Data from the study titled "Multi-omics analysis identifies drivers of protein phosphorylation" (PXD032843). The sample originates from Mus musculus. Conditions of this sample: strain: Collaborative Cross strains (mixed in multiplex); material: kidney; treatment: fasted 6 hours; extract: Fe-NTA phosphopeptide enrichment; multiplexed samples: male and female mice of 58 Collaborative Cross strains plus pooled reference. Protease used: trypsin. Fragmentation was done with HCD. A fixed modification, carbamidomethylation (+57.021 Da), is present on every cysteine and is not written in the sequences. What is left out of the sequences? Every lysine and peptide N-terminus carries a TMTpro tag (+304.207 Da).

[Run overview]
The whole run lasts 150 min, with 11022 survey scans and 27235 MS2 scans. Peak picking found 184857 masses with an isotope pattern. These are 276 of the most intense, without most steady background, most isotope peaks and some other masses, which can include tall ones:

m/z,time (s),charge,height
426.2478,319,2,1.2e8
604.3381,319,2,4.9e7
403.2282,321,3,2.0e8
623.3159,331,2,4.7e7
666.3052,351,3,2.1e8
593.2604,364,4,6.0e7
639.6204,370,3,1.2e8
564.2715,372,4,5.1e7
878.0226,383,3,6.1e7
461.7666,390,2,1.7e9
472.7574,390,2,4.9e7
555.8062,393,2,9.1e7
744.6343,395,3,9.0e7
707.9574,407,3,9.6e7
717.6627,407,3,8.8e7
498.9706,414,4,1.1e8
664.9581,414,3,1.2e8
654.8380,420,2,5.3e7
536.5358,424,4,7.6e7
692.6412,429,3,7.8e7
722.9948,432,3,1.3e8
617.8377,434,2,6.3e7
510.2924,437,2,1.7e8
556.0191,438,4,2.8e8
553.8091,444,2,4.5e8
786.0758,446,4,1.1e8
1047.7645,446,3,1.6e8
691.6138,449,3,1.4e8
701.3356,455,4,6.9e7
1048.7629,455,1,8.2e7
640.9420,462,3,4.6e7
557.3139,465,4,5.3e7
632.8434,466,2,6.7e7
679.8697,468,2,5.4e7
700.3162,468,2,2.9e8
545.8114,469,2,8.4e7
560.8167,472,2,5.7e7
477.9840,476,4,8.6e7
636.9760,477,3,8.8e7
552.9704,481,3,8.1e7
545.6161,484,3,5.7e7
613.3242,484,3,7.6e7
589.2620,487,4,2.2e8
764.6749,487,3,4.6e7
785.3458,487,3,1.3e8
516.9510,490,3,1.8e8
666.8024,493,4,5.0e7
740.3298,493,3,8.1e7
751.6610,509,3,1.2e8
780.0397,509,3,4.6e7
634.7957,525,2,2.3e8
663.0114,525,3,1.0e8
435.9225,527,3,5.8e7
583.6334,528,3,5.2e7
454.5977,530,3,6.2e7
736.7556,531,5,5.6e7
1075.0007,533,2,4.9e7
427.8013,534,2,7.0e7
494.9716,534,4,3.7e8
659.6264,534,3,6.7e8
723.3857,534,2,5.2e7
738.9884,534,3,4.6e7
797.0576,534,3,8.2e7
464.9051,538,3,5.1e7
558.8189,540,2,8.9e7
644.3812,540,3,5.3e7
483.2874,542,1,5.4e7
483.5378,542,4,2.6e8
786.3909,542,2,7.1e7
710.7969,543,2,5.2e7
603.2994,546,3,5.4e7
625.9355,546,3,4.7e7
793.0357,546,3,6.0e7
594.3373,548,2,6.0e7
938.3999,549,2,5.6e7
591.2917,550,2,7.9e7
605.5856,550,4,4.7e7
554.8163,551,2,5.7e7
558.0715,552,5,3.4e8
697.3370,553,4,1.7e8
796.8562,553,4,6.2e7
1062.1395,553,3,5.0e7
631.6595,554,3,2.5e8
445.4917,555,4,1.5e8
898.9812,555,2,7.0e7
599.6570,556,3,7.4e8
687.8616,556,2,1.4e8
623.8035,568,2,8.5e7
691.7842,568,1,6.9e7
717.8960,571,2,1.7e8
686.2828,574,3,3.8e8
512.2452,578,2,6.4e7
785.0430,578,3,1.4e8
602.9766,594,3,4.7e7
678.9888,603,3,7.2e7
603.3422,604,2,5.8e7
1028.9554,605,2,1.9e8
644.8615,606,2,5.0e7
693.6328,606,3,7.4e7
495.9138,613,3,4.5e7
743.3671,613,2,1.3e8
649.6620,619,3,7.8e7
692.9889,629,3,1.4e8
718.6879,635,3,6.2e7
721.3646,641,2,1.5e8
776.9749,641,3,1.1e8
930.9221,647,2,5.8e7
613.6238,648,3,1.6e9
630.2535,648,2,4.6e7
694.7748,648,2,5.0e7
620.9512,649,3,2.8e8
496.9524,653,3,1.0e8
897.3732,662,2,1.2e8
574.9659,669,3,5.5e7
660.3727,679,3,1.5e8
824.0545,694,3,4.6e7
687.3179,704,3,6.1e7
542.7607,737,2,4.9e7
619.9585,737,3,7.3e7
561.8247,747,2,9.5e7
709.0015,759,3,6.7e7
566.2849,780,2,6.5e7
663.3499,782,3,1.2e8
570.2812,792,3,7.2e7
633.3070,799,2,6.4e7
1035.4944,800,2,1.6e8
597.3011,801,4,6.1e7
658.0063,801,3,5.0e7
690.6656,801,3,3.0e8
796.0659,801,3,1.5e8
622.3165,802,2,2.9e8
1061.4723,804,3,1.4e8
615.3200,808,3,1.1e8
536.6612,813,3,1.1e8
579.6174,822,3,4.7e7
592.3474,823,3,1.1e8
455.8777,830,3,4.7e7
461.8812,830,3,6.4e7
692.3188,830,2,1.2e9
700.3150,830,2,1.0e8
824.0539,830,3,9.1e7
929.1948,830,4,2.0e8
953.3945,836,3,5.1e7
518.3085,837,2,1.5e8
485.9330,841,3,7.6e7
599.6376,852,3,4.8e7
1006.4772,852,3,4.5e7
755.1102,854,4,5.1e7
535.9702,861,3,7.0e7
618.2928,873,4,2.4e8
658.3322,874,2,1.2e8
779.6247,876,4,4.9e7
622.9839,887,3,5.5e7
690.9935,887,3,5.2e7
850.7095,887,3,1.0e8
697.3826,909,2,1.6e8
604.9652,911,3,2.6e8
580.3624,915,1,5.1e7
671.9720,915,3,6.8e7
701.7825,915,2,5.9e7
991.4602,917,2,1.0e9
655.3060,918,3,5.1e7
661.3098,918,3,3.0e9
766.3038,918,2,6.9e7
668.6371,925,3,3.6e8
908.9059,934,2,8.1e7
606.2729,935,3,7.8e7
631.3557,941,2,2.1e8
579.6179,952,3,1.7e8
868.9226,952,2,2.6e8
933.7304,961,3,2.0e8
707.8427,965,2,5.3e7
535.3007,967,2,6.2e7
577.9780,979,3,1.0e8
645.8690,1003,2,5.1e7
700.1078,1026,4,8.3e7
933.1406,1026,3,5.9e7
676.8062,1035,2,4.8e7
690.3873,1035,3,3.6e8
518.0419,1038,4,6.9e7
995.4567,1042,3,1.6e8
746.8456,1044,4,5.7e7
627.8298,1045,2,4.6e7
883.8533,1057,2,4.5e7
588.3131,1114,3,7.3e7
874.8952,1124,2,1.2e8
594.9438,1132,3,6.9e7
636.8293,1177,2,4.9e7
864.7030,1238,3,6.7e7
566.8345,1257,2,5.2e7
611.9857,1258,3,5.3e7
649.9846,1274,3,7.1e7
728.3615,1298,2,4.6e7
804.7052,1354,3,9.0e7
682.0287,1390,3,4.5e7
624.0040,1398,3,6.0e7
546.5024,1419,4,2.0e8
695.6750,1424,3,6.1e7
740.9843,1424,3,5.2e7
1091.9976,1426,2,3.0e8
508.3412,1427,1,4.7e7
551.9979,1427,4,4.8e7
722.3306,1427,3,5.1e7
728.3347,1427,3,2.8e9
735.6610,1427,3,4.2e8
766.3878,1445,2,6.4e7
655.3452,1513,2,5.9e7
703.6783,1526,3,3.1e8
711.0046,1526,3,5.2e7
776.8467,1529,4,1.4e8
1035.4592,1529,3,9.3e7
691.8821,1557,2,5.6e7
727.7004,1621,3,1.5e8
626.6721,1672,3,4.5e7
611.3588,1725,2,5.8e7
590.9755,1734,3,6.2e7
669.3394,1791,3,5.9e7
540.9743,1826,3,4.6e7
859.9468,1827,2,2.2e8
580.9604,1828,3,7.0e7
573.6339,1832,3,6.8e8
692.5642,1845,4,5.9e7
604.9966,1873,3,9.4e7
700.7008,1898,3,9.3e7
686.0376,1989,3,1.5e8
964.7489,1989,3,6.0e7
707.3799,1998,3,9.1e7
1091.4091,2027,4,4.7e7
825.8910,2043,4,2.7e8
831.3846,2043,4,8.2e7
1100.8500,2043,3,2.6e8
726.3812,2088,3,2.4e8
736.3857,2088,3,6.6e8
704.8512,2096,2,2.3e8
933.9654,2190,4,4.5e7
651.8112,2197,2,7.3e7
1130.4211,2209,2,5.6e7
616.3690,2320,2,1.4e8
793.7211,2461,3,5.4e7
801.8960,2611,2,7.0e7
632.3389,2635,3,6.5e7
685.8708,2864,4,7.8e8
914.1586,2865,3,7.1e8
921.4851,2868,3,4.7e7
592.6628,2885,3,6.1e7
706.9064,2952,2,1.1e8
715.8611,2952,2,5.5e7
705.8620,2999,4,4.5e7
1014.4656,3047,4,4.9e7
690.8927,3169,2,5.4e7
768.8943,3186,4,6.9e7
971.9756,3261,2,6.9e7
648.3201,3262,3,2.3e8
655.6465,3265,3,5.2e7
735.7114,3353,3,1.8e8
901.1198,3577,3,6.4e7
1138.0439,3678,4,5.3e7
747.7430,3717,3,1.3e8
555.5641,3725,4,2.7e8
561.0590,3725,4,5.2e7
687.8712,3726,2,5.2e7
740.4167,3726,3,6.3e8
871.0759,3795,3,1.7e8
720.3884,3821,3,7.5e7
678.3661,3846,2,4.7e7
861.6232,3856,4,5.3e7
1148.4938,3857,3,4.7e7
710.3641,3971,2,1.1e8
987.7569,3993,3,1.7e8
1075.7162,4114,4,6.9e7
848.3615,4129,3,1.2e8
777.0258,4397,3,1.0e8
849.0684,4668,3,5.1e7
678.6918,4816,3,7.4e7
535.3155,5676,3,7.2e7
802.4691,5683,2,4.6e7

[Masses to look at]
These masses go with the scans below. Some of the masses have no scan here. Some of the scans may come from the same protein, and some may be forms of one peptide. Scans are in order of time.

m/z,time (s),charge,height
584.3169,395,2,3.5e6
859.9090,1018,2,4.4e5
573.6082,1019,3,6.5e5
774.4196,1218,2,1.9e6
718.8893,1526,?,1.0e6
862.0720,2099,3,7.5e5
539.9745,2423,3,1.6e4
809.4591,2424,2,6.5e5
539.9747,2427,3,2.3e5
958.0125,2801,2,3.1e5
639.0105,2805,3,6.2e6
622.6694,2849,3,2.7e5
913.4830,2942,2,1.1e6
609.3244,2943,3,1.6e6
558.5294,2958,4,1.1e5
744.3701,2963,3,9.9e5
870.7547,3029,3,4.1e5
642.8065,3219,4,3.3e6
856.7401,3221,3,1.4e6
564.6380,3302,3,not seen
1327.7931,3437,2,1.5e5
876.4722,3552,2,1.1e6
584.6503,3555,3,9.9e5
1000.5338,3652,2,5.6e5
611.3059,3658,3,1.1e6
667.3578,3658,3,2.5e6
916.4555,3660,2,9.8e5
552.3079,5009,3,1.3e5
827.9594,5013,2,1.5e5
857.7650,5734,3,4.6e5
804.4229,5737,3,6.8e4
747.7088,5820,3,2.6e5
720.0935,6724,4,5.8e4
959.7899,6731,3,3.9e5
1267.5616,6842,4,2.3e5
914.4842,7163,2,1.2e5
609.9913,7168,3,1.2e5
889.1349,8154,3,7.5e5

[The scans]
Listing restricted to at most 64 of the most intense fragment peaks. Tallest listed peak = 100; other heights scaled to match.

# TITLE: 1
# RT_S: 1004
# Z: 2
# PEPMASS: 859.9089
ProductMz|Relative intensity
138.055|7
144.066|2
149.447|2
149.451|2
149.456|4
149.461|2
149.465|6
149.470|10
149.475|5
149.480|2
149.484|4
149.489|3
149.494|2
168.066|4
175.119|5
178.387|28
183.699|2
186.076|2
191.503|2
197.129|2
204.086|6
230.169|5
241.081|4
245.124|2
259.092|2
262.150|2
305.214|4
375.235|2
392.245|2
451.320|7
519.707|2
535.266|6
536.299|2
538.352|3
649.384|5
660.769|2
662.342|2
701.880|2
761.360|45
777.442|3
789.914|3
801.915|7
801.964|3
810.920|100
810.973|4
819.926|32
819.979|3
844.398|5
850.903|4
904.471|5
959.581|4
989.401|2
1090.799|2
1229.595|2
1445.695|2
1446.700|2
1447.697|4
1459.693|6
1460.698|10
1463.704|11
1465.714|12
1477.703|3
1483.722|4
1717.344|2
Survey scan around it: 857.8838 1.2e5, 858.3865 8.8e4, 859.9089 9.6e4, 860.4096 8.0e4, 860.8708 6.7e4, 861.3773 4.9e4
Explained peaks: precursor-H3PO4++ 810.92 | y6 761.36 | y4 535.27 | y1 175.12 | b4 649.38 | y7-H3PO4 844.40 | precursor-H2O++ 850.90 | cleaved tag 305.21 | b5 777.44 | y11-H3PO4 1229.60 | b1 392.25 | y3 375.24 | y2 262.15 | y2-NH3 245.12 | b3 536.30
Leading candidate: SSGLQT[Phospho]PECLSR
Certainty: secure, 99%
From: Forkhead box protein K1 (Foxk1, P42128)

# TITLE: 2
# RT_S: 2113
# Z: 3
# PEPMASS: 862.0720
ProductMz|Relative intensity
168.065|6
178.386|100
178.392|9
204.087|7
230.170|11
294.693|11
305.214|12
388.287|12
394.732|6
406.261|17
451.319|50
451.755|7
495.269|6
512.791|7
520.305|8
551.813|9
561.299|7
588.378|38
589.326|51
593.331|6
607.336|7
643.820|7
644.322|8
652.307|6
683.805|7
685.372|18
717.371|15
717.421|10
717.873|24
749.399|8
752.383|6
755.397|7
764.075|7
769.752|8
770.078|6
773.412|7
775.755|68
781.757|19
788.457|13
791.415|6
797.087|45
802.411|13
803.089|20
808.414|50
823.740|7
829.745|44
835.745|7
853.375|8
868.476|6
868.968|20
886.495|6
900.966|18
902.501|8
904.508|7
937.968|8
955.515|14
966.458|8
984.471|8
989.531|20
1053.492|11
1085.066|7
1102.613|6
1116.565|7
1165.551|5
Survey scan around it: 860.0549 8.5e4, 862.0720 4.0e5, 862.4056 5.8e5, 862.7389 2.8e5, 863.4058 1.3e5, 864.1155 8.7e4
Explained peaks: b3-H3PO4 589.33 | y1 451.32 | y2 588.38 | y10++ isotope 717.87 | y6 989.53 | y10-CH4SO++ 685.37 | b1 406.26 | y10++ 717.37 | y4 788.46 | cleaved tag 305.21 | b7-H3PO4 1053.49 | y2++ 294.69 | y3 717.42 | y7++ 551.81 | y5 902.50 | b6-H2O 966.46 | b5-H2O 853.38 | b2 520.31 | b6 984.47 | y5++ 451.76 | b5-H3PO4 773.41 | y4++ 394.73 | y7 1102.61 | y6++ 495.27 | b6-H3PO4 886.50
Leading candidate: TNS[Phospho]PSIS[Phospho]PSM[Oxidation]LSNAEHK
Certainty: probable, 85%
Competing matches: TNSPS[Phospho]IS[Phospho]PSM[Oxidation]LSNAEHK [outside chance, 10%]
From: Ataxin-2 (Atxn2, O70305)

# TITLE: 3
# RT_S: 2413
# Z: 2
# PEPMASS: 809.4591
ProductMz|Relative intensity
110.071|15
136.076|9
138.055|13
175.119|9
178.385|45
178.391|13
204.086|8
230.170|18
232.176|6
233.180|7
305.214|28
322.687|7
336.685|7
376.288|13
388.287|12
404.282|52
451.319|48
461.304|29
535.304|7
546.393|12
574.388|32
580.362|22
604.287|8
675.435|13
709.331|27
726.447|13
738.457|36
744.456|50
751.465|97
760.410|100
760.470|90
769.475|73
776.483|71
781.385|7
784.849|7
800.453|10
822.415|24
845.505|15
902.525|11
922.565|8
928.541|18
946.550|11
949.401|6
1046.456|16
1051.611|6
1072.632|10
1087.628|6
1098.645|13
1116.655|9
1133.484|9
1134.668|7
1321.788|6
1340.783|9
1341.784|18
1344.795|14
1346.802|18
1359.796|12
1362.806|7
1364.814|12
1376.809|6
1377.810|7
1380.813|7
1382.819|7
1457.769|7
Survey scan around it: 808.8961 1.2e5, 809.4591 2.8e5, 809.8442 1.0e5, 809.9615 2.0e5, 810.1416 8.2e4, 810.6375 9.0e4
Explained peaks: precursor-H3PO4++ 760.47 | y4 776.48 | b1 404.28 | b5-H3PO4 744.46 | y1 451.32 | b3 574.39 | b2 461.30 | cleaved tag 305.21 | y2 580.36 | y5-H3PO4 845.51 | b4 675.44 | a1 376.29 | a3 546.39 | y6-H3PO4 946.55 | precursor-H2O++ 800.45 | y8-H3PO4 1116.66
Leading candidate: VGITS[Phospho]PVEK
Certainty: secure, 99%
From: Histone-lysine N-methyltransferase 2D (Kmt2d, Q6PDK2)

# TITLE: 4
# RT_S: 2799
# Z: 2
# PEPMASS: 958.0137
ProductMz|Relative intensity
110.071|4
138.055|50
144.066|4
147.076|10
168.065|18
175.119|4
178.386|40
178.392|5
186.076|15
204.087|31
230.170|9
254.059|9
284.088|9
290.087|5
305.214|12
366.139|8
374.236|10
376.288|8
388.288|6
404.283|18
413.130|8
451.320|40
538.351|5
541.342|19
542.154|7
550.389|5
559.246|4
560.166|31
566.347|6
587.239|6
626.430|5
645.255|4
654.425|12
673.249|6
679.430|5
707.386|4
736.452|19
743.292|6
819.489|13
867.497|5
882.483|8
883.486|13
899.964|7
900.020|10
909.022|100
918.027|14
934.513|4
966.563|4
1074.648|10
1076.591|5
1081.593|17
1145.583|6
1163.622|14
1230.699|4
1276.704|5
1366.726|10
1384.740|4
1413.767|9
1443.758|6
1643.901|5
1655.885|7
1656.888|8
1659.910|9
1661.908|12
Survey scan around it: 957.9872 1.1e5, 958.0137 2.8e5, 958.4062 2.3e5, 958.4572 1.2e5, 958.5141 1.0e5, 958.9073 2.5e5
Explained peaks: precursor-H3PO4++ 909.02 | y1 451.32 | y4 736.45 | b2 541.34 | b1 404.28 | b8-H3PO4 1081.59 | y9-H3PO4 1163.62 | cleaved tag 305.21 | b3 654.43 | b11-H3PO4 1366.73 | y11-H3PO4 1413.77 | a1 376.29 | y2 566.35 | y10-H3PO4 1276.70 | a3 626.43 | y3 679.43 | b6-H3PO4 867.50 | y8-H3PO4 1076.59 | b7-H3PO4 966.56 | imm(H) 110.07 | y11-H3PO4++ 707.39
Leading candidate: VHISGS[Phospho]VDGLDK
Certainty: probable, 85%
Competing matches: VHIS[Phospho]GSVDGLDK [outside chance, 15%]
From: Phosphatase and actin regulator (Phactr2, Q91VK6)

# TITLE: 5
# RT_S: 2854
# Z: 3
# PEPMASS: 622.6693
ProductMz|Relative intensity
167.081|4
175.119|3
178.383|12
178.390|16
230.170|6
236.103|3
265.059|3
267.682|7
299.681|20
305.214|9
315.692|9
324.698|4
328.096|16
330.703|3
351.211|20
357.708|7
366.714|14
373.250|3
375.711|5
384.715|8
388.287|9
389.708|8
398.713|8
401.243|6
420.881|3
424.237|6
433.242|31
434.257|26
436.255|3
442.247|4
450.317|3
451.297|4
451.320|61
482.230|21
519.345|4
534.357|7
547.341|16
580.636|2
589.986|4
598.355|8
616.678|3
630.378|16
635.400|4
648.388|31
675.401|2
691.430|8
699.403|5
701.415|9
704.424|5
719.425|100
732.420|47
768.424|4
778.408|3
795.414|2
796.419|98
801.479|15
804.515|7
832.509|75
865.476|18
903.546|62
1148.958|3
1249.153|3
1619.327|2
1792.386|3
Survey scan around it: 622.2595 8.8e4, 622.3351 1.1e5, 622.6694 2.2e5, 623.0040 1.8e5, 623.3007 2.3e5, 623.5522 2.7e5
Explained peaks: b4 719.43 | b5 832.51 | b6 903.55 | y1 451.32 | y5-H3PO4++ 433.24 | b3 648.39 | b1 434.26 | y5++ 482.23 | y2++ 299.68 | y5-H3PO4 865.48 | b2 547.34 | b3-H2O 630.38 | b4-H2O 701.42 | cleaved tag 305.21 | y2 598.36 | a4 691.43 | y4-H3PO4++ 384.72 | y2-CH4SO++ 267.68 | y2-CH4SO 534.36 | a5 804.52 | y3 699.40 | y3-CH4SO 635.40 | y4-H3PO4 768.42 | a2 519.35 | internal PS[Phospho] 265.06
Leading candidate: EITALAPS[Phospho]TM[Oxidation]K
Certainty: probable, 95%
From: Actin, cytoplasmic 2 (Actg1, P63260) (or a close relative)

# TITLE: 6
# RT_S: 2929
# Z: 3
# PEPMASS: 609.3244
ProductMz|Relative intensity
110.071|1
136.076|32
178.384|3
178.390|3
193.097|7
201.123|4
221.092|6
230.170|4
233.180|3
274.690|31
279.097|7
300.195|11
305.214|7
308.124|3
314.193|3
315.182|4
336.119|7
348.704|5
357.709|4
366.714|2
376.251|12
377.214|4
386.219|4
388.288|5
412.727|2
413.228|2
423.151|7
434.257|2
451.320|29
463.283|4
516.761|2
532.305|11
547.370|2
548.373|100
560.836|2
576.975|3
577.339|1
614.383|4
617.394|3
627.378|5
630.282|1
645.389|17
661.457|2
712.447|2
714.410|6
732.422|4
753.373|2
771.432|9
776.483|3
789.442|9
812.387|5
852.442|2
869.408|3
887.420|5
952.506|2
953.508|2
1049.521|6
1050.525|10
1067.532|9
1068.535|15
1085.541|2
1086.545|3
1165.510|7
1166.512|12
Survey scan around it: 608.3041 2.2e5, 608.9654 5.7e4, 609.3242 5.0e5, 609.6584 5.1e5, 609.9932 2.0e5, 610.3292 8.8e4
Explained peaks: y2 548.37 | imm(Y) 136.08 | y2++ 274.69 | y1 451.32 | b4-H3PO4 645.39 | b1 376.25 | b3-H3PO4 532.31 | b6-H3PO4 789.44 | b8-H3PO4 1067.53 | internal SGYD 423.15 | internal GY-CO 193.10 | internal GYD 336.12 | b8 1165.51 | internal YD 279.10 | cleaved tag 305.21 | internal GY 221.09 | b5-H2O 812.39 | b6 887.42 | internal IS 201.12 | b2 463.28 | b5-H3PO4 732.42 | internal SGY 308.12 | b6-H2O 869.41 | y4 776.48 | y3 661.46 | b7-H3PO4 952.51 | b3 630.28
Leading candidate: ASS[Phospho]ISGYDIPK
Certainty: probable, 95%
From: Steroid 21-hydroxylase (Cyp21, P03940)

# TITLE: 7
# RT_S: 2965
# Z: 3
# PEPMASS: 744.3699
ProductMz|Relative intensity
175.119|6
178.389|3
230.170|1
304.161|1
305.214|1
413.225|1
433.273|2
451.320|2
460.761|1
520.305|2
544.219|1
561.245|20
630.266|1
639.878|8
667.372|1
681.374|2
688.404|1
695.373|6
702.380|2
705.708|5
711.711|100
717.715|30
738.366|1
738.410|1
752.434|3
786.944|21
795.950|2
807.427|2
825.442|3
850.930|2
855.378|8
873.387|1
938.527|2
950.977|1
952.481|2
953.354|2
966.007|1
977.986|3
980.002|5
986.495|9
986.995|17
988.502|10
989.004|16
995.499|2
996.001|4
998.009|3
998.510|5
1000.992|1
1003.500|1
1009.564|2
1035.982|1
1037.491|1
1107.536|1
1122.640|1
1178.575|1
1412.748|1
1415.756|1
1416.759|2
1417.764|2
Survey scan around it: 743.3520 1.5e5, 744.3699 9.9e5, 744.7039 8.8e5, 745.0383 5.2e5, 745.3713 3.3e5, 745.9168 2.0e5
Explained peaks: precursor-H3PO4+++ 711.71 | b12-H3PO4++ 786.94 | y4 561.25 | y7-H3PO4 855.38 | b9++ 639.88 | y1 175.12 | b15-H3PO4++ 980.00 | b5 825.44 | b11++ 752.43 | b5-H2O 807.43 | y15-H3PO4++ 850.93 | b1 433.27 | y7 953.35 | b7 1009.56 | b6 938.53 | b2 520.31 | b3 667.37 | precursor-H2O+++ 738.37 | y2 304.16 | b10++ 688.40 | y4-NH3 544.22 | y5-H3PO4 630.27 | b4 738.41 | b8 1122.64 | cleaved tag 305.21
Leading candidate: QSFASLALRPQS[Phospho]PCER
Certainty: secure, 99%
From: Ankyrin 3, epithelial (Ank3, S4R2S8)

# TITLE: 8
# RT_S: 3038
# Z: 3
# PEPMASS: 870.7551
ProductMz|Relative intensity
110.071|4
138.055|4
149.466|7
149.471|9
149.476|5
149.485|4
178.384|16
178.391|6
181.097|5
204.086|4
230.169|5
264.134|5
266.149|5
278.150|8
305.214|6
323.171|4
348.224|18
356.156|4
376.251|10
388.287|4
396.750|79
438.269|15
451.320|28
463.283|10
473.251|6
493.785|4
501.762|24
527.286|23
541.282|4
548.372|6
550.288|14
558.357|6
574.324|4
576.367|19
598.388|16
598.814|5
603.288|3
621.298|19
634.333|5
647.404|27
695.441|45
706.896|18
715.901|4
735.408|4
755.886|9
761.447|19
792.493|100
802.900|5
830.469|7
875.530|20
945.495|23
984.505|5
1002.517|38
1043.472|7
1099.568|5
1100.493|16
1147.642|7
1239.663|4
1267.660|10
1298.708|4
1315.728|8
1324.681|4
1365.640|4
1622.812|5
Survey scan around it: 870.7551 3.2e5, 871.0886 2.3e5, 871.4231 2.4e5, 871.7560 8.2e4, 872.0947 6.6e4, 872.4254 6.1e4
Explained peaks: y4 792.49 | y4++ 396.75 | y3 695.44 | b8-H3PO4 1002.52 | y1 451.32 | b4 647.40 | b7-H3PO4 945.50 | y5-H3PO4 875.53 | b5 761.45 | b3 576.37 | y3++ 348.22 | y11-H3PO4++ 706.90 | y2 598.39 | b8 1100.49 | y5-H3PO4++ 438.27 | b11-H3PO4 1267.66 | b2 463.28 | b1 376.25 | y11++ 755.89 | y10-H3PO4 1315.73 | y8-H3PO4 1147.64 | b7 1043.47 | b6-H3PO4 830.47 | cleaved tag 305.21 | a3 548.37 | b3-H2O 558.36 | b9-H3PO4 1099.57 | internal PPA 266.15 | y8-H3PO4++ 574.32 | y12-H3PO4++ 735.41 | b12-H3PO4 1324.68 | b11 1365.64 | internal GPPA 323.17
Leading candidate: ASIANS[Phospho]DGPPAGSQT[Phospho]PPFK
Certainty: probable, 90%
Competing matches: ASIANS[Phospho]DGPPAGS[Phospho]QTPPFK [outside chance, 5%]
From: Phosphatase and actin regulator (Phactr2, Q91VK6)

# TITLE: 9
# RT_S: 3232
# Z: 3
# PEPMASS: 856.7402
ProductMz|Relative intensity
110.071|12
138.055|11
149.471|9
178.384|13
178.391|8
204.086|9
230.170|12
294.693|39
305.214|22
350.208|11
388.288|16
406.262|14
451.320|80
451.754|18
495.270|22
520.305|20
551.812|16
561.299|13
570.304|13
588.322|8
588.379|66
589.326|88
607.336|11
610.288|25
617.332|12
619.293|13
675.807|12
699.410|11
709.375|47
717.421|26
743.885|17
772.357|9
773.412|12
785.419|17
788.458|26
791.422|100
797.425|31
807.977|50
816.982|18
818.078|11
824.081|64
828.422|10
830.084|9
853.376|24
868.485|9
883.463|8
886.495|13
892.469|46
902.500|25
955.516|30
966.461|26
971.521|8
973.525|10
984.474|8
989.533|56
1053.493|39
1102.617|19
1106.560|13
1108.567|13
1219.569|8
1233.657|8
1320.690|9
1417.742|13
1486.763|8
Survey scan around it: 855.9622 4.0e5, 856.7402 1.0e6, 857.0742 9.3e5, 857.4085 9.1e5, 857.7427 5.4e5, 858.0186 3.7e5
Compared with scan 2, this peptide measures about 16.00 Da lighter. Recurring here: that scan's y3, y4, y5, y5++, y6, y6++, y7 and y7++. Shifted by that mass, divided by the ion's charge: that scan's y10++ to 709.38.
Explained peaks: b3-H3PO4 589.33 | y1 451.32 | y2 588.38 | precursor-H3PO4+++ 824.08 | y6 989.53 | y10++ 709.38 | y14-H3PO4++ 892.47 | y2++ 294.69 | b7-H3PO4 1053.49 | y4 788.46 | b6-H2O 966.46 | y3 717.42 | y5 902.50 | b5-H2O 853.38 | y6++ 495.27 | cleaved tag 305.21 | b2 520.31 | y7 1102.62 | y5++ 451.75 | y11-H3PO4++ 743.89 | y7++ 551.81 | b1 406.26 | y10 1417.74 | b6-H3PO4 886.50 | b5-H3PO4 773.41 | imm(H) 110.07 | y8++ 617.33 | y3-H2O++ 350.21 | y3-H2O 699.41 | y9 1320.69 | b6 984.47 | y8 1233.66 | y6-H2O 971.52 | y11-H3PO4 1486.76
Leading candidate: TNS[Phospho]PSIS[Phospho]PSMLSNAEHK
Certainty: probable, 95%
From: Ataxin-2 (Atxn2, O70305)

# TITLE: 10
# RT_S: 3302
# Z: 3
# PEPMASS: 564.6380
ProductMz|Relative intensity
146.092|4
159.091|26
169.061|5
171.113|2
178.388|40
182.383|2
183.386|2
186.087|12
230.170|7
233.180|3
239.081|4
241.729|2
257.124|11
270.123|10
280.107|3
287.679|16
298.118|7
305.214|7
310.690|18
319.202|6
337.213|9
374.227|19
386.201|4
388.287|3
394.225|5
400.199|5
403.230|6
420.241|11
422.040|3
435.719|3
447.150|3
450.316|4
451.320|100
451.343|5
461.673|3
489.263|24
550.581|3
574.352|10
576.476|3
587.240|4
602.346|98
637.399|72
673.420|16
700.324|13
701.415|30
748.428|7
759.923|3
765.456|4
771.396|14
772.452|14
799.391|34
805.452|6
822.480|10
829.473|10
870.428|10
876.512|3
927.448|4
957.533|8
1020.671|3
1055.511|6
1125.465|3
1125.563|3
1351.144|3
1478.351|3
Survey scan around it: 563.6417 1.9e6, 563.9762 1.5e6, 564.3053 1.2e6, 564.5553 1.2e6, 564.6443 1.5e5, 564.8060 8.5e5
Explained peaks: y1 451.32 | b3-H3PO4 602.35 | y2 637.40 | b4 799.39 | b4-H3PO4 701.42 | imm(W) 159.09 | b2-H3PO4 489.26 | y2-NH3++ 310.69 | a4 771.40 | b5-H3PO4 772.45 | b3 700.32 | internal GQ 186.09 | b1 420.24 | internal AGQ 257.12 | y4 822.48 | b6-H3PO4 829.47 | b5 870.43 | b7-H3PO4 957.53 | y3-NH3 748.43 | cleaved tag 305.21 | y2++ 319.20 | b7 1055.51 | y4-NH3++ 403.23 | y4-NH3 805.45 | y3 765.46 | b6 927.45 | b2 587.24 | internal VA 171.11
Leading candidate: DS[Phospho]LVAGQWK
Certainty: secure, 99%
From: Steroid 21-hydroxylase (Cyp21, P03940)

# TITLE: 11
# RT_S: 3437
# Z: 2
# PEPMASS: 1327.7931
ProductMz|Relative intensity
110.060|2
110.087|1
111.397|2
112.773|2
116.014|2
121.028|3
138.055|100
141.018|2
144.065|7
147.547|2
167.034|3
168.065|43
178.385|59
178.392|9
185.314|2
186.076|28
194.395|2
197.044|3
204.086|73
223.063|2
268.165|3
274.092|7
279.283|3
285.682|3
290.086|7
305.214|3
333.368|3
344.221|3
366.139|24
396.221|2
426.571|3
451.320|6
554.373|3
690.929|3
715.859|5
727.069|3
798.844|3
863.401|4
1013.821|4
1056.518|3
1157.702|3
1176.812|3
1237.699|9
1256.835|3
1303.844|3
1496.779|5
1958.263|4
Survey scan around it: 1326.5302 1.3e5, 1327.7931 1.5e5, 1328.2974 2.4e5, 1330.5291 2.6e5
Explained peaks: no ion series assigned
Leading candidate: unknown

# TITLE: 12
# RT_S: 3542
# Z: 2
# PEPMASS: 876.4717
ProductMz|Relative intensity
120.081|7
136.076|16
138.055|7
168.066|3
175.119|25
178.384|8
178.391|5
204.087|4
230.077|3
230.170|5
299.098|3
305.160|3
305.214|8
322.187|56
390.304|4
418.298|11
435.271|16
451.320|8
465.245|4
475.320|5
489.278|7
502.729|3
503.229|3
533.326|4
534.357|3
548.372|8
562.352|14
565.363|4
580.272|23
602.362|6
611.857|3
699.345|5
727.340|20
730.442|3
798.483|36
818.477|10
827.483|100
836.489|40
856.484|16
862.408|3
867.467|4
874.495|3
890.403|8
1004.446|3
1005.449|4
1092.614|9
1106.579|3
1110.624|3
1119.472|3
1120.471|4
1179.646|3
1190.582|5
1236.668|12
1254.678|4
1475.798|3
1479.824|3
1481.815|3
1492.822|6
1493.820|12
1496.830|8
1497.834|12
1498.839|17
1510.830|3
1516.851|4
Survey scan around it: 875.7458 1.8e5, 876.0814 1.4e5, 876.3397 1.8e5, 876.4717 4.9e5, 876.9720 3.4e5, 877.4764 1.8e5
Explained peaks: precursor-H3PO4++ 827.48 | y8 798.48 | y1 175.12 | b7-H3PO4 856.48 | b3 562.35 | y14-H3PO4 1236.67 | b1 418.30 | y12-H3PO4 1092.61 | cleaved tag 305.21 | y5 489.28 | y6 602.36 | b2 475.32 | y12 1190.58 | precursor-H2O++ 867.47 | a1 390.30 | y13-H3PO4 1179.65 | a3 534.36 | b5 730.44
Leading candidate: LGSPAGS[Phospho]PVLGISGR
Certainty: secure, 99%
From: Diacylglycerol kinase theta (Dgkq, Q6P5E8)

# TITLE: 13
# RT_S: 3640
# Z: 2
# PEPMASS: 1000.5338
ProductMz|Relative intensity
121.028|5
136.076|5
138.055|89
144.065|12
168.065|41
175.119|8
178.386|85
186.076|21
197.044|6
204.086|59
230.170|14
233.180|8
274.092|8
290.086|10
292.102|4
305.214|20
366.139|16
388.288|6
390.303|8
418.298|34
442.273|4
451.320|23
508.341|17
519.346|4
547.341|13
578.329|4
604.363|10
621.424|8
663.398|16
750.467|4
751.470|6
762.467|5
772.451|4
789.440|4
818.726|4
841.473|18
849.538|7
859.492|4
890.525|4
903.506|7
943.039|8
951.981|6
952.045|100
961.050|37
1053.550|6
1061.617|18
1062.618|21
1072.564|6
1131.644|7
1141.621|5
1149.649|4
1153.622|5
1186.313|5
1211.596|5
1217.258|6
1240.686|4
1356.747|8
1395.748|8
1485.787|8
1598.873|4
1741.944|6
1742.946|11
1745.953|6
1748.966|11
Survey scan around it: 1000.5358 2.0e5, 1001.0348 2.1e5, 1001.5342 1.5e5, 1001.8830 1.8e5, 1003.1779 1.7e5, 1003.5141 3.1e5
Explained peaks: b1 418.30 | y1 451.32 | y7 isotope 1062.62 | cleaved tag 305.21 | y7 1061.62 | b6-H3PO4 841.47 | y2 508.34 | b2 547.34 | b3 604.36 | a1 390.30 | y3 621.42 | y5 849.54 | b8-H3PO4 1053.55 | y8-NH3 1211.60 | y4 750.47 | b5 772.45 | a2 519.35
Leading candidate: LEGPAS[Phospho]PDVELGK
Certainty: secure, 99%
From: Histone-lysine N-methyltransferase 2D (Kmt2d, Q6PDK2)

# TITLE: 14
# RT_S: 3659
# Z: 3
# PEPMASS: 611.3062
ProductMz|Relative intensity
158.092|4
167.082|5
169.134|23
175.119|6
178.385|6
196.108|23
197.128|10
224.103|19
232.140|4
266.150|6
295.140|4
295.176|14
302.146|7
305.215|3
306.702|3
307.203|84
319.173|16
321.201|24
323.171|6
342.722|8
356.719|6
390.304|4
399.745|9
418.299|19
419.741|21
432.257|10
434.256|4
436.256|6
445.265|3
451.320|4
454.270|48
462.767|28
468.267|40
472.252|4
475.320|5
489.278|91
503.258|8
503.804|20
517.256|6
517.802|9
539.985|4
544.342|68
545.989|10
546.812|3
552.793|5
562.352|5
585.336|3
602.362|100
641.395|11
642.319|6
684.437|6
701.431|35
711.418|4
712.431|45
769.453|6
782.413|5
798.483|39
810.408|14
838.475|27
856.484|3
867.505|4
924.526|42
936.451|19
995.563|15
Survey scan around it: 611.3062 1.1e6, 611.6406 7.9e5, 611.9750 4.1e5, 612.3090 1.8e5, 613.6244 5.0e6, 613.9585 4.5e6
Compared with scan 12, this peptide measures about 79.97 Da heavier. Recurring here: scan 12's b1, b2, y1, y5, y6 and y8. Moved by the same mass: scan 12's b3 to 642.32, b5 to 810.41.
Explained peaks: y6 602.36 | y5 489.28 | b3-H3PO4 544.34 | b5-H3PO4 712.43 | y10-H3PO4 924.53 | y8 798.48 | y7 701.43 | y10-H3PO4++ 462.77 | internal PV-CO 169.13 | b7-H3PO4 936.45 | b1 418.30 | y3 319.17 | y11-H3PO4 995.56 | b5 810.41 | b4-H3PO4 641.40 | internal PV 197.13 | y4 432.26 | y8++ 399.75 | y3-NH3 302.15 | b6-H3PO4 769.45 | b3 642.32 | y1 175.12 | b2 475.32 | a5 782.41 | a1 390.30 | y9-H3PO4 867.51 | y2 232.14 | y1-NH3 158.09 | y5-NH3 472.25 | y9-H3PO4++ 434.26 | cleaved tag 305.22 | y6-NH3 585.34 | y12-H3PO4++ 546.81
Leading candidate: LGS[Phospho]PAGS[Phospho]PVLGISGR
Certainty: secure, 99%
From: Diacylglycerol kinase theta (Dgkq, Q6P5E8)

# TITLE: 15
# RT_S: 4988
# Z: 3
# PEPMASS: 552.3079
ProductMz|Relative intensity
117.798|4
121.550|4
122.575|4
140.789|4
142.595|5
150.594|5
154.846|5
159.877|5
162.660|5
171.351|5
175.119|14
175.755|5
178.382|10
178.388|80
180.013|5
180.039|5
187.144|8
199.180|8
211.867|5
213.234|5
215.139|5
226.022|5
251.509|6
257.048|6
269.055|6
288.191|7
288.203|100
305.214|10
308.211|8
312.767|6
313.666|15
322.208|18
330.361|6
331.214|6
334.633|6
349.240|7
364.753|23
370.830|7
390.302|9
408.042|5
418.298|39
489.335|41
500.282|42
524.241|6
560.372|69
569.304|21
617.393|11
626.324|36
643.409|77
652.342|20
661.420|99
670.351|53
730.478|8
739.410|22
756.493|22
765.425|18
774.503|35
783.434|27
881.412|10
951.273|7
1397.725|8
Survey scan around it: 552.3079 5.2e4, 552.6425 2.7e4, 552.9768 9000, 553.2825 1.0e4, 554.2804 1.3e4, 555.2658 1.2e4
Explained peaks: y2 288.20 | b4 661.42 | b4-H2O 643.41 | b3 560.37 | y6-H3PO4 670.35 | y4 500.28 | b2 489.34 | b1 418.30 | b5 774.50 | y7-H3PO4 783.43 | b5-H2O 756.49 | y5-H3PO4 569.30 | y1 175.12 | y7 881.41 | cleaved tag 305.21 | a1 390.30 | internal TI-CO 187.14 | internal TS[Phospho] 269.06 | internal TI 215.14
Leading candidate: IAATILTS[Phospho]PDLR
Certainty: secure, 98%
From: Aspartate aminotransferase, mitochondrial (Got2, P05202)

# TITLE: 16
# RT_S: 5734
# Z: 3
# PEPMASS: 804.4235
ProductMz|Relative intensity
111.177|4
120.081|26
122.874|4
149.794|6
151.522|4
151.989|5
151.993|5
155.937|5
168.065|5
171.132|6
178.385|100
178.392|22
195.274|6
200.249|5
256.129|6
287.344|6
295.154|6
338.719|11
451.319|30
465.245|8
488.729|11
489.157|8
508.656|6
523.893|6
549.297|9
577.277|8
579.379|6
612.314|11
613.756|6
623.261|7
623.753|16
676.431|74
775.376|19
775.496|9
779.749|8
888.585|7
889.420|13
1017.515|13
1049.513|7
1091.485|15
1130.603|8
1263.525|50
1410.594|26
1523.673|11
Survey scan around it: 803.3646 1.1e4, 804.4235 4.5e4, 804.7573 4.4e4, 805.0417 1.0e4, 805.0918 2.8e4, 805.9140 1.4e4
Explained peaks: y3 676.43 | b8 1263.53 | y1 451.32 | imm(F) 120.08 | b9 1410.59 | b3 775.38 | b6 1091.49 | b4 889.42 | b10 1523.67 | y3++ 338.72 | b2 612.31 | y4 775.50 | b1 465.25 | y5 888.59 | y2 579.38
Leading candidate: CFYNSDGDFLIVPQK
Certainty: secure, 99%
From: Homogentisate 1,2-dioxygenase (Hgd, O09173)

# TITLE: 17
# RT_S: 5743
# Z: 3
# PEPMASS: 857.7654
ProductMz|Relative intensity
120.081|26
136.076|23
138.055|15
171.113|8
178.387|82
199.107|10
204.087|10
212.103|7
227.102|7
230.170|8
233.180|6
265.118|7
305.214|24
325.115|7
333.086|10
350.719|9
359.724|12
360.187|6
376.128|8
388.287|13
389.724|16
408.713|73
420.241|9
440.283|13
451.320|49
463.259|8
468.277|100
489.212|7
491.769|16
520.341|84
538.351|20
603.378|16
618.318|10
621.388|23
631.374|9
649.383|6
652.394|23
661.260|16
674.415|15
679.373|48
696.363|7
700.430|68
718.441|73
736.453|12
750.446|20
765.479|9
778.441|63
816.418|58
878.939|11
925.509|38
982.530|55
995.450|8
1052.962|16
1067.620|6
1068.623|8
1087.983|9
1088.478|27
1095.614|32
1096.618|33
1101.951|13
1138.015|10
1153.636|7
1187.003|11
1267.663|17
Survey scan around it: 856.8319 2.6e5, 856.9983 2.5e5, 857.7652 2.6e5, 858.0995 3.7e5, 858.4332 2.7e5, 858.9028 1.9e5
Explained peaks: b1 468.28 | y2-H3PO4 520.34 | y4++ 408.71 | y4-H3PO4 718.44 | b4 778.44 | y4 816.42 | b6 982.53 | y1 451.32 | b3 679.37 | b5 925.51 | b7 isotope 1096.62 | b7 1095.61 | imm(F) 120.08 | cleaved tag 305.21 | imm(Y) 136.08 | y3-H3PO4 621.39 | a4 750.45 | b9 1267.66 | a1 440.28 | y4-H3PO4++ 359.72 | y2 618.32 | internal GDC 333.09 | internal PT 199.11 | a7 isotope 1068.62 | internal CTN 376.13 | internal GI 171.11 | internal PN 212.10 | internal CTNL 489.21 | a7 1067.62 | y3++ 360.19
Leading candidate: YPNVFGIGDCTNLPTS[Phospho]K
Certainty: probable, 85%
Competing matches: YPNVFGIGDCTNLPT[Phospho]SK [outside chance, 15%]
From: Sulfide:quinone oxidoreductase, mitochondrial (Sqor, Q9R112)

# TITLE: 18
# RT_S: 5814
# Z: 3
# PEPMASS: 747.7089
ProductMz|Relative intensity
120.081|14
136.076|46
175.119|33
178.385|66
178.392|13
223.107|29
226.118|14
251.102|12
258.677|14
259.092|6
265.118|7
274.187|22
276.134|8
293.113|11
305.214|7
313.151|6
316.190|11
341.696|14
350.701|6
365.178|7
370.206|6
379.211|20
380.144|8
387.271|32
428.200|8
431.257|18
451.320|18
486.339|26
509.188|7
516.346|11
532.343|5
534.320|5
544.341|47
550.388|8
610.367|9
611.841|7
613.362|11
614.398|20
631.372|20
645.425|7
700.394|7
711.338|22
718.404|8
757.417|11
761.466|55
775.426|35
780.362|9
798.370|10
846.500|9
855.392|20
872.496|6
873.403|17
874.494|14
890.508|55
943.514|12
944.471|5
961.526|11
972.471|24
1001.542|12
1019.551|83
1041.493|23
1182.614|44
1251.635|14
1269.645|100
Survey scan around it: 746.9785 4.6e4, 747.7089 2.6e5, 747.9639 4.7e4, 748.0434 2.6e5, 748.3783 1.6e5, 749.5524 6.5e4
Explained peaks: y10 1269.65 | y8 1019.55 | y7 890.51 | y6 761.47 | b3-H3PO4 544.34 | imm(Y) 136.08 | y9 1182.61 | b6-H3PO4 775.43 | y1 175.12 | y3 387.27 | internal SY-CO 223.11 | y4 486.34 | b7 972.47 | b8-H2O 1041.49 | b4-H2O 711.34 | y2 274.19 | b6-H2O 855.39 | y5 614.40 | b4-H3PO4 631.37 | b2-H3PO4 431.26 | b6 873.40 | b7-H3PO4 874.49 | y10-H2O 1251.64 | imm(F) 120.08 | y8-H2O 1001.54 | internal SY 251.10 | b8-H3PO4 961.53 | internal YE 293.11 | b5-H2O 798.37 | internal FQ 276.13 | internal SYE 380.14 | b5-H3PO4 718.40 | cleaved tag 305.21 | internal SYEE 509.19 | internal YE-CO 265.12 | y7-H2O 872.50 | internal EE 259.09 | a7 944.47
Leading candidate: GS[Phospho]ISSGVSYEEFQVLVR
Certainty: secure, 99%
From: Polycystin-2 (Pkd2, O35245)

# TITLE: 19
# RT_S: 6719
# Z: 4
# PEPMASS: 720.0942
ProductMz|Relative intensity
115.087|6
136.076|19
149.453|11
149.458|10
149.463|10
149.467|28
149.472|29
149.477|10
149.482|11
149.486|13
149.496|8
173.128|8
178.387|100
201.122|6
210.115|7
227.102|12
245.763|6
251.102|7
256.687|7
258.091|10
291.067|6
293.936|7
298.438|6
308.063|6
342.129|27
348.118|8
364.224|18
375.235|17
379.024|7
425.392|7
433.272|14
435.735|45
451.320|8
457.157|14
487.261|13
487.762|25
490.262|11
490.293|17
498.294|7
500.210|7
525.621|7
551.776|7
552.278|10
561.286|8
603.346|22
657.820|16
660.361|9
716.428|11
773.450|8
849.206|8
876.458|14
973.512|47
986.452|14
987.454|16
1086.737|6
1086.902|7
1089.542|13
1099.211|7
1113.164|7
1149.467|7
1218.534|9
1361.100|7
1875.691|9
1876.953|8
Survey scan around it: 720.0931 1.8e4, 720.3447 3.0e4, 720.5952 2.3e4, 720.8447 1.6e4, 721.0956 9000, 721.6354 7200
Explained peaks: y8 973.51 | internal DPE 342.13 | y5 603.35 | imm(Y) 136.08 | b3 490.29 | y3 375.24 | b7 isotope 987.45 | y11++ 657.82 | internal DPED 457.16 | b2 433.27 | b7 986.45 | y7 876.46 | y8++ 487.26 | y6 716.43 | y4 490.26 | b5-H3PO4 660.36 | b9-H2O 1218.53 | b6-H3PO4 773.45
Leading candidate: GAGTS[Phospho]LDYSLVDPEDPCILDISR
Certainty: uncertain, 50%
Competing matches: GAGT[Phospho]SLDYSLVDPEDPCILDISR [uncertain, 40%]; GAGTSLDY[Phospho]SLVDPEDPCILDISR [outside chance, 10%]
From: Kelch domain-containing protein 7A (Klhdc7a, A2APT9)

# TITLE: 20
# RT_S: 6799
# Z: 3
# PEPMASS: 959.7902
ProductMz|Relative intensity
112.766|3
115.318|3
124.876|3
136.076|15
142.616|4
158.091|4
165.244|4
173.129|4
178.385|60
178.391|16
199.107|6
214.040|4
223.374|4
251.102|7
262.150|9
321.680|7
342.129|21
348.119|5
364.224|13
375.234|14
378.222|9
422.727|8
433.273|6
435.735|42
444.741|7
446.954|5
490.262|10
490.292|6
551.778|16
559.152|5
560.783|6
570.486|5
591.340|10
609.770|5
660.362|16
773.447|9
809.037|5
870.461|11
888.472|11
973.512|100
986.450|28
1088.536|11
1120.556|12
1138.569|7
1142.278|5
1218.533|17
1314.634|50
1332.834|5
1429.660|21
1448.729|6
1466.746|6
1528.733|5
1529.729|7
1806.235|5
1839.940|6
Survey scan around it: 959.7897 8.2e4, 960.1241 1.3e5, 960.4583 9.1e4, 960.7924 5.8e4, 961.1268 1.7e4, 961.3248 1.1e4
Explained peaks: y8 973.51 | y11 1314.63 | b7 986.45 | y12 1429.66 | internal DPE 342.13 | b9-H2O 1218.53 | b5-H3PO4 660.36 | imm(Y) 136.08 | y3 375.23 | y9 1088.54 | b7-H3PO4 888.47 | y4 490.26 | b4 591.34 | b6-H3PO4 773.45 | y2 262.15 | y13 isotope 1529.73 | b9-H3PO4 1138.57 | internal YS 251.10 | b2 433.27 | b3 490.29 | y13 1528.73 | y1-NH3 158.09
Leading candidate: GAGTS[Phospho]LDYSLVDPEDPCILDISR
Certainty: probable, 95%
From: Kelch domain-containing protein 7A (Klhdc7a, A2APT9)

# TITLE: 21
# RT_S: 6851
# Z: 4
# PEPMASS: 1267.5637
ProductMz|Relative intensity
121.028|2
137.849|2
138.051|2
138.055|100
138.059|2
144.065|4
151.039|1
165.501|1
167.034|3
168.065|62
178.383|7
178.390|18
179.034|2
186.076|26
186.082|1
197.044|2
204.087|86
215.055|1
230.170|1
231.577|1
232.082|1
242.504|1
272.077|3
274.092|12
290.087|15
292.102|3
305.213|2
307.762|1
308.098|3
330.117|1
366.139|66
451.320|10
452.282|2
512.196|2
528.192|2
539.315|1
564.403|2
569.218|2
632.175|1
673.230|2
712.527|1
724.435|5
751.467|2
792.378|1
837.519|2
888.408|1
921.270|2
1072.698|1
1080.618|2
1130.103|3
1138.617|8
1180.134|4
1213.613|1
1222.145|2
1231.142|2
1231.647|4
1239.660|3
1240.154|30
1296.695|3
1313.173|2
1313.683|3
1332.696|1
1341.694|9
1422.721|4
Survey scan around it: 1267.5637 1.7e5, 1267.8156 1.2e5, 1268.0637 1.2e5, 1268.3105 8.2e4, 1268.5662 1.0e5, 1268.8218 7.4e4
Explained peaks: no ion series assigned
Leading candidate: unknown

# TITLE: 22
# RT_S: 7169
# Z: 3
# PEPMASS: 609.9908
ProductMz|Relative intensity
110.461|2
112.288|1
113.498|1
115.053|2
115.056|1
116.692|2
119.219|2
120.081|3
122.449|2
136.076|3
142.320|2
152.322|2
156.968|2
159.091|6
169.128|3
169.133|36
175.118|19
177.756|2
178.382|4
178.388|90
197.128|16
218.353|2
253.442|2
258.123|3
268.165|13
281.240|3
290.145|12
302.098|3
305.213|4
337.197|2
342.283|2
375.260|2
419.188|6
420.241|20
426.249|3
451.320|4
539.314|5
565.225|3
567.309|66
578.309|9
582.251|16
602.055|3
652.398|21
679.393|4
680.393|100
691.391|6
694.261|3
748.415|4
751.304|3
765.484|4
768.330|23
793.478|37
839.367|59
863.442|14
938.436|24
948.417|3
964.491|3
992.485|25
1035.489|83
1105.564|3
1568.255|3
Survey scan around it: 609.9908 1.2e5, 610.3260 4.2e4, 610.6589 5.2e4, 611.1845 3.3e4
Explained peaks: b3 680.39 | y8 1035.49 | b2 567.31 | y6 839.37 | b4 793.48 | internal PV-CO 169.13 | y7 938.44 | y5 768.33 | a3 652.40 | b1 420.24 | y1 175.12 | internal PV 197.13 | y4 582.25 | internal PVA 268.17 | y2 290.15 | y3 419.19 | imm(W) 159.09 | a2 539.31 | cleaved tag 305.21 | a4 765.48 | y4-NH3 565.23 | internal AW 258.12 | y5-NH3 751.30 | imm(Y) 136.08 | imm(F) 120.08
Leading candidate: DFLIPVAWYEDR
Certainty: secure, 99%
From: Homogentisate 1,2-dioxygenase (Hgd, O09173)

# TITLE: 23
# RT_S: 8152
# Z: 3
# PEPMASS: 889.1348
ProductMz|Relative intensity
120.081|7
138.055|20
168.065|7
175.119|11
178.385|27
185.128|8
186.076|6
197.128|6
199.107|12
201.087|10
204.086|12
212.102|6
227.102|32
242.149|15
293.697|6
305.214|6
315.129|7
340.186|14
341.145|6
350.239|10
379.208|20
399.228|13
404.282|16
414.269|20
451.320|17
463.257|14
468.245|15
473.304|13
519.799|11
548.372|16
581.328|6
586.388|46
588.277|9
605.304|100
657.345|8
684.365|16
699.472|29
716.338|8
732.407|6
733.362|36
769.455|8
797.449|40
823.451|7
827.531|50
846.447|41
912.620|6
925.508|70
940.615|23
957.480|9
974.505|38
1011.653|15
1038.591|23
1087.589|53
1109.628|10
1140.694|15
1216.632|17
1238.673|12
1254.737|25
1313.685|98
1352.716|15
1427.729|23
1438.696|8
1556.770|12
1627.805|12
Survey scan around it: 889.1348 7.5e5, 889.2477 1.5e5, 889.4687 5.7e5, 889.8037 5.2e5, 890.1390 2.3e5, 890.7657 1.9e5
Explained peaks: y5 605.30 | y11 1313.69 | b5 925.51 | y9 1087.59 | b5-H3PO4 827.53 | b3-H3PO4 586.39 | y7 846.45 | b4 797.45 | y8 974.51 | y6 733.36 | internal PE 227.10 | b4-H3PO4 699.47 | b9-H3PO4 1254.74 | b6 1038.59 | b6-H3PO4 940.62 | y12 1427.73 | y3 379.21 | y10 1216.63 | b1 404.28 | b3 684.37 | b7-H3PO4 1011.65 | b8-H3PO4 1140.69 | internal LQ 242.15 | b9 1352.72 | internal PELQ 468.25 | internal PEL 340.19 | b2-H3PO4 473.30 | y14 1627.81 | y13 1556.77 | b8 1238.67 | internal PE-CO 199.11 | y1 175.12 | internal AE 201.09 | b7 1109.63 | y5-NH3 588.28 | y8-NH3 957.48 | y6-NH3 716.34 | a4 769.46 | y11++ 657.35 | internal IA 185.13 | imm(F) 120.08 | internal AEN 315.13 | internal NP 212.10 | cleaved tag 305.21 | internal ENP 341.15 | internal PELQL 581.33
Leading candidate: VS[Phospho]LLQIAENPELQLQPEGFR
Certainty: secure, 99%
From: Kelch domain-containing protein 7A (Klhdc7a, A2APT9)

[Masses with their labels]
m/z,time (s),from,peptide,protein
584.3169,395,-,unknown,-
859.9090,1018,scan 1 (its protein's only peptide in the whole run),SSGLQT[Phospho]PECLSR,Foxk1 (rests on one peptide)
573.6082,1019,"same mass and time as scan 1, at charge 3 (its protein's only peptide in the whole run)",SSGLQT[Phospho]PECLSR,Foxk1 (rests on one peptide)
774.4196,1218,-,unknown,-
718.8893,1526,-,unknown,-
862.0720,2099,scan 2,TNS[Phospho]PSIS[Phospho]PSM[Oxidation]LSNAEHK (site uncertain),Atxn2
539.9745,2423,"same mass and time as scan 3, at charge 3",VGITS[Phospho]PVEK,Kmt2d
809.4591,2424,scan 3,VGITS[Phospho]PVEK,Kmt2d
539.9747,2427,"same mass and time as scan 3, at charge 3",VGITS[Phospho]PVEK,Kmt2d
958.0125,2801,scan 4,VHISGS[Phospho]VDGLDK (site uncertain),Phactr2
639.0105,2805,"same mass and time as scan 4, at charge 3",VHISGS[Phospho]VDGLDK (site uncertain),Phactr2
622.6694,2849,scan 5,EITALAPS[Phospho]TM[Oxidation]K,Actg1 (or a close relative)
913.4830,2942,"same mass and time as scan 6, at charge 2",ASS[Phospho]ISGYDIPK,Cyp21
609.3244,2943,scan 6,ASS[Phospho]ISGYDIPK,Cyp21
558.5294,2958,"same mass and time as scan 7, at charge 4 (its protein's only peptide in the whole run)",QSFASLALRPQS[Phospho]PCER,Ank3 (rests on one peptide)
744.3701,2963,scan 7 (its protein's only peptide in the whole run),QSFASLALRPQS[Phospho]PCER,Ank3 (rests on one peptide)
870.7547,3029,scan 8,ASIANS[Phospho]DGPPAGSQT[Phospho]PPFK (site uncertain),Phactr2
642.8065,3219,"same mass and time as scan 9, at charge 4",TNS[Phospho]PSIS[Phospho]PSMLSNAEHK,Atxn2
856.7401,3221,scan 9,TNS[Phospho]PSIS[Phospho]PSMLSNAEHK,Atxn2
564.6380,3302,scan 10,DS[Phospho]LVAGQWK,Cyp21
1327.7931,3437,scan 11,unknown,-
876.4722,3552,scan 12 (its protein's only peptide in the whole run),LGSPAGS[Phospho]PVLGISGR,Dgkq (rests on one peptide)
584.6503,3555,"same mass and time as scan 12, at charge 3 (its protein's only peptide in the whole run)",LGSPAGS[Phospho]PVLGISGR,Dgkq (rests on one peptide)
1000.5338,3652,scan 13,LEGPAS[Phospho]PDVELGK,Kmt2d
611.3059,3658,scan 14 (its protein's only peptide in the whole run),LGS[Phospho]PAGS[Phospho]PVLGISGR,Dgkq (rests on one peptide)
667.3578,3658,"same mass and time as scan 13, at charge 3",LEGPAS[Phospho]PDVELGK,Kmt2d
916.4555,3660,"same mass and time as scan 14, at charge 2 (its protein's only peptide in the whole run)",LGS[Phospho]PAGS[Phospho]PVLGISGR,Dgkq (rests on one peptide)
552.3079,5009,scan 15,IAATILTS[Phospho]PDLR,Got2
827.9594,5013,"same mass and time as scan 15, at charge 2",IAATILTS[Phospho]PDLR,Got2
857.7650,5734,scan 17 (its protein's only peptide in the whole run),YPNVFGIGDCTNLPTS[Phospho]K (site uncertain),Sqor (rests on one peptide)
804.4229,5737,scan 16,CFYNSDGDFLIVPQK,Hgd
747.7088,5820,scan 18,GS[Phospho]ISSGVSYEEFQVLVR,Pkd2
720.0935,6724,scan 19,GAGTS[Phospho]LDYSLVDPEDPCILDISR (site uncertain),Klhdc7a
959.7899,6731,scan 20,GAGTS[Phospho]LDYSLVDPEDPCILDISR,Klhdc7a
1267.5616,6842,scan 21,unknown,-
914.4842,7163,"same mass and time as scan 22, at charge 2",DFLIPVAWYEDR,Hgd
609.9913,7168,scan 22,DFLIPVAWYEDR,Hgd
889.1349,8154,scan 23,VS[Phospho]LLQIAENPELQLQPEGFR,Klhdc7a

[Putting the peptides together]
- Scans 3 and 13: 2 peptides of Histone-lysine N-methyltransferase 2D (Kmt2d, Q6PDK2). These scans cover residues 1622-1634 and 2593-2601 of its 5588 residues.
- Scans 4 and 8: 2 peptides of Phosphatase and actin regulator (Phactr2, Q91VK6). These scans cover residues 116-146 of its 673 residues.
- Scans 6 and 10: 2 peptides of Steroid 21-hydroxylase (Cyp21, P03940). These scans cover residues 241-249 and 362-372 of its 487 residues.
- Scans 16 and 22: 2 peptides of Homogentisate 1,2-dioxygenase (Hgd, O09173). These scans cover residues 146-160 and 226-237 of its 445 residues.
- Scans 19, 20 and 23: 2 peptides of Kelch domain-containing protein 7A (Klhdc7a, A2APT9). These scans cover residues 91-113 and 360-379 of its 773 residues.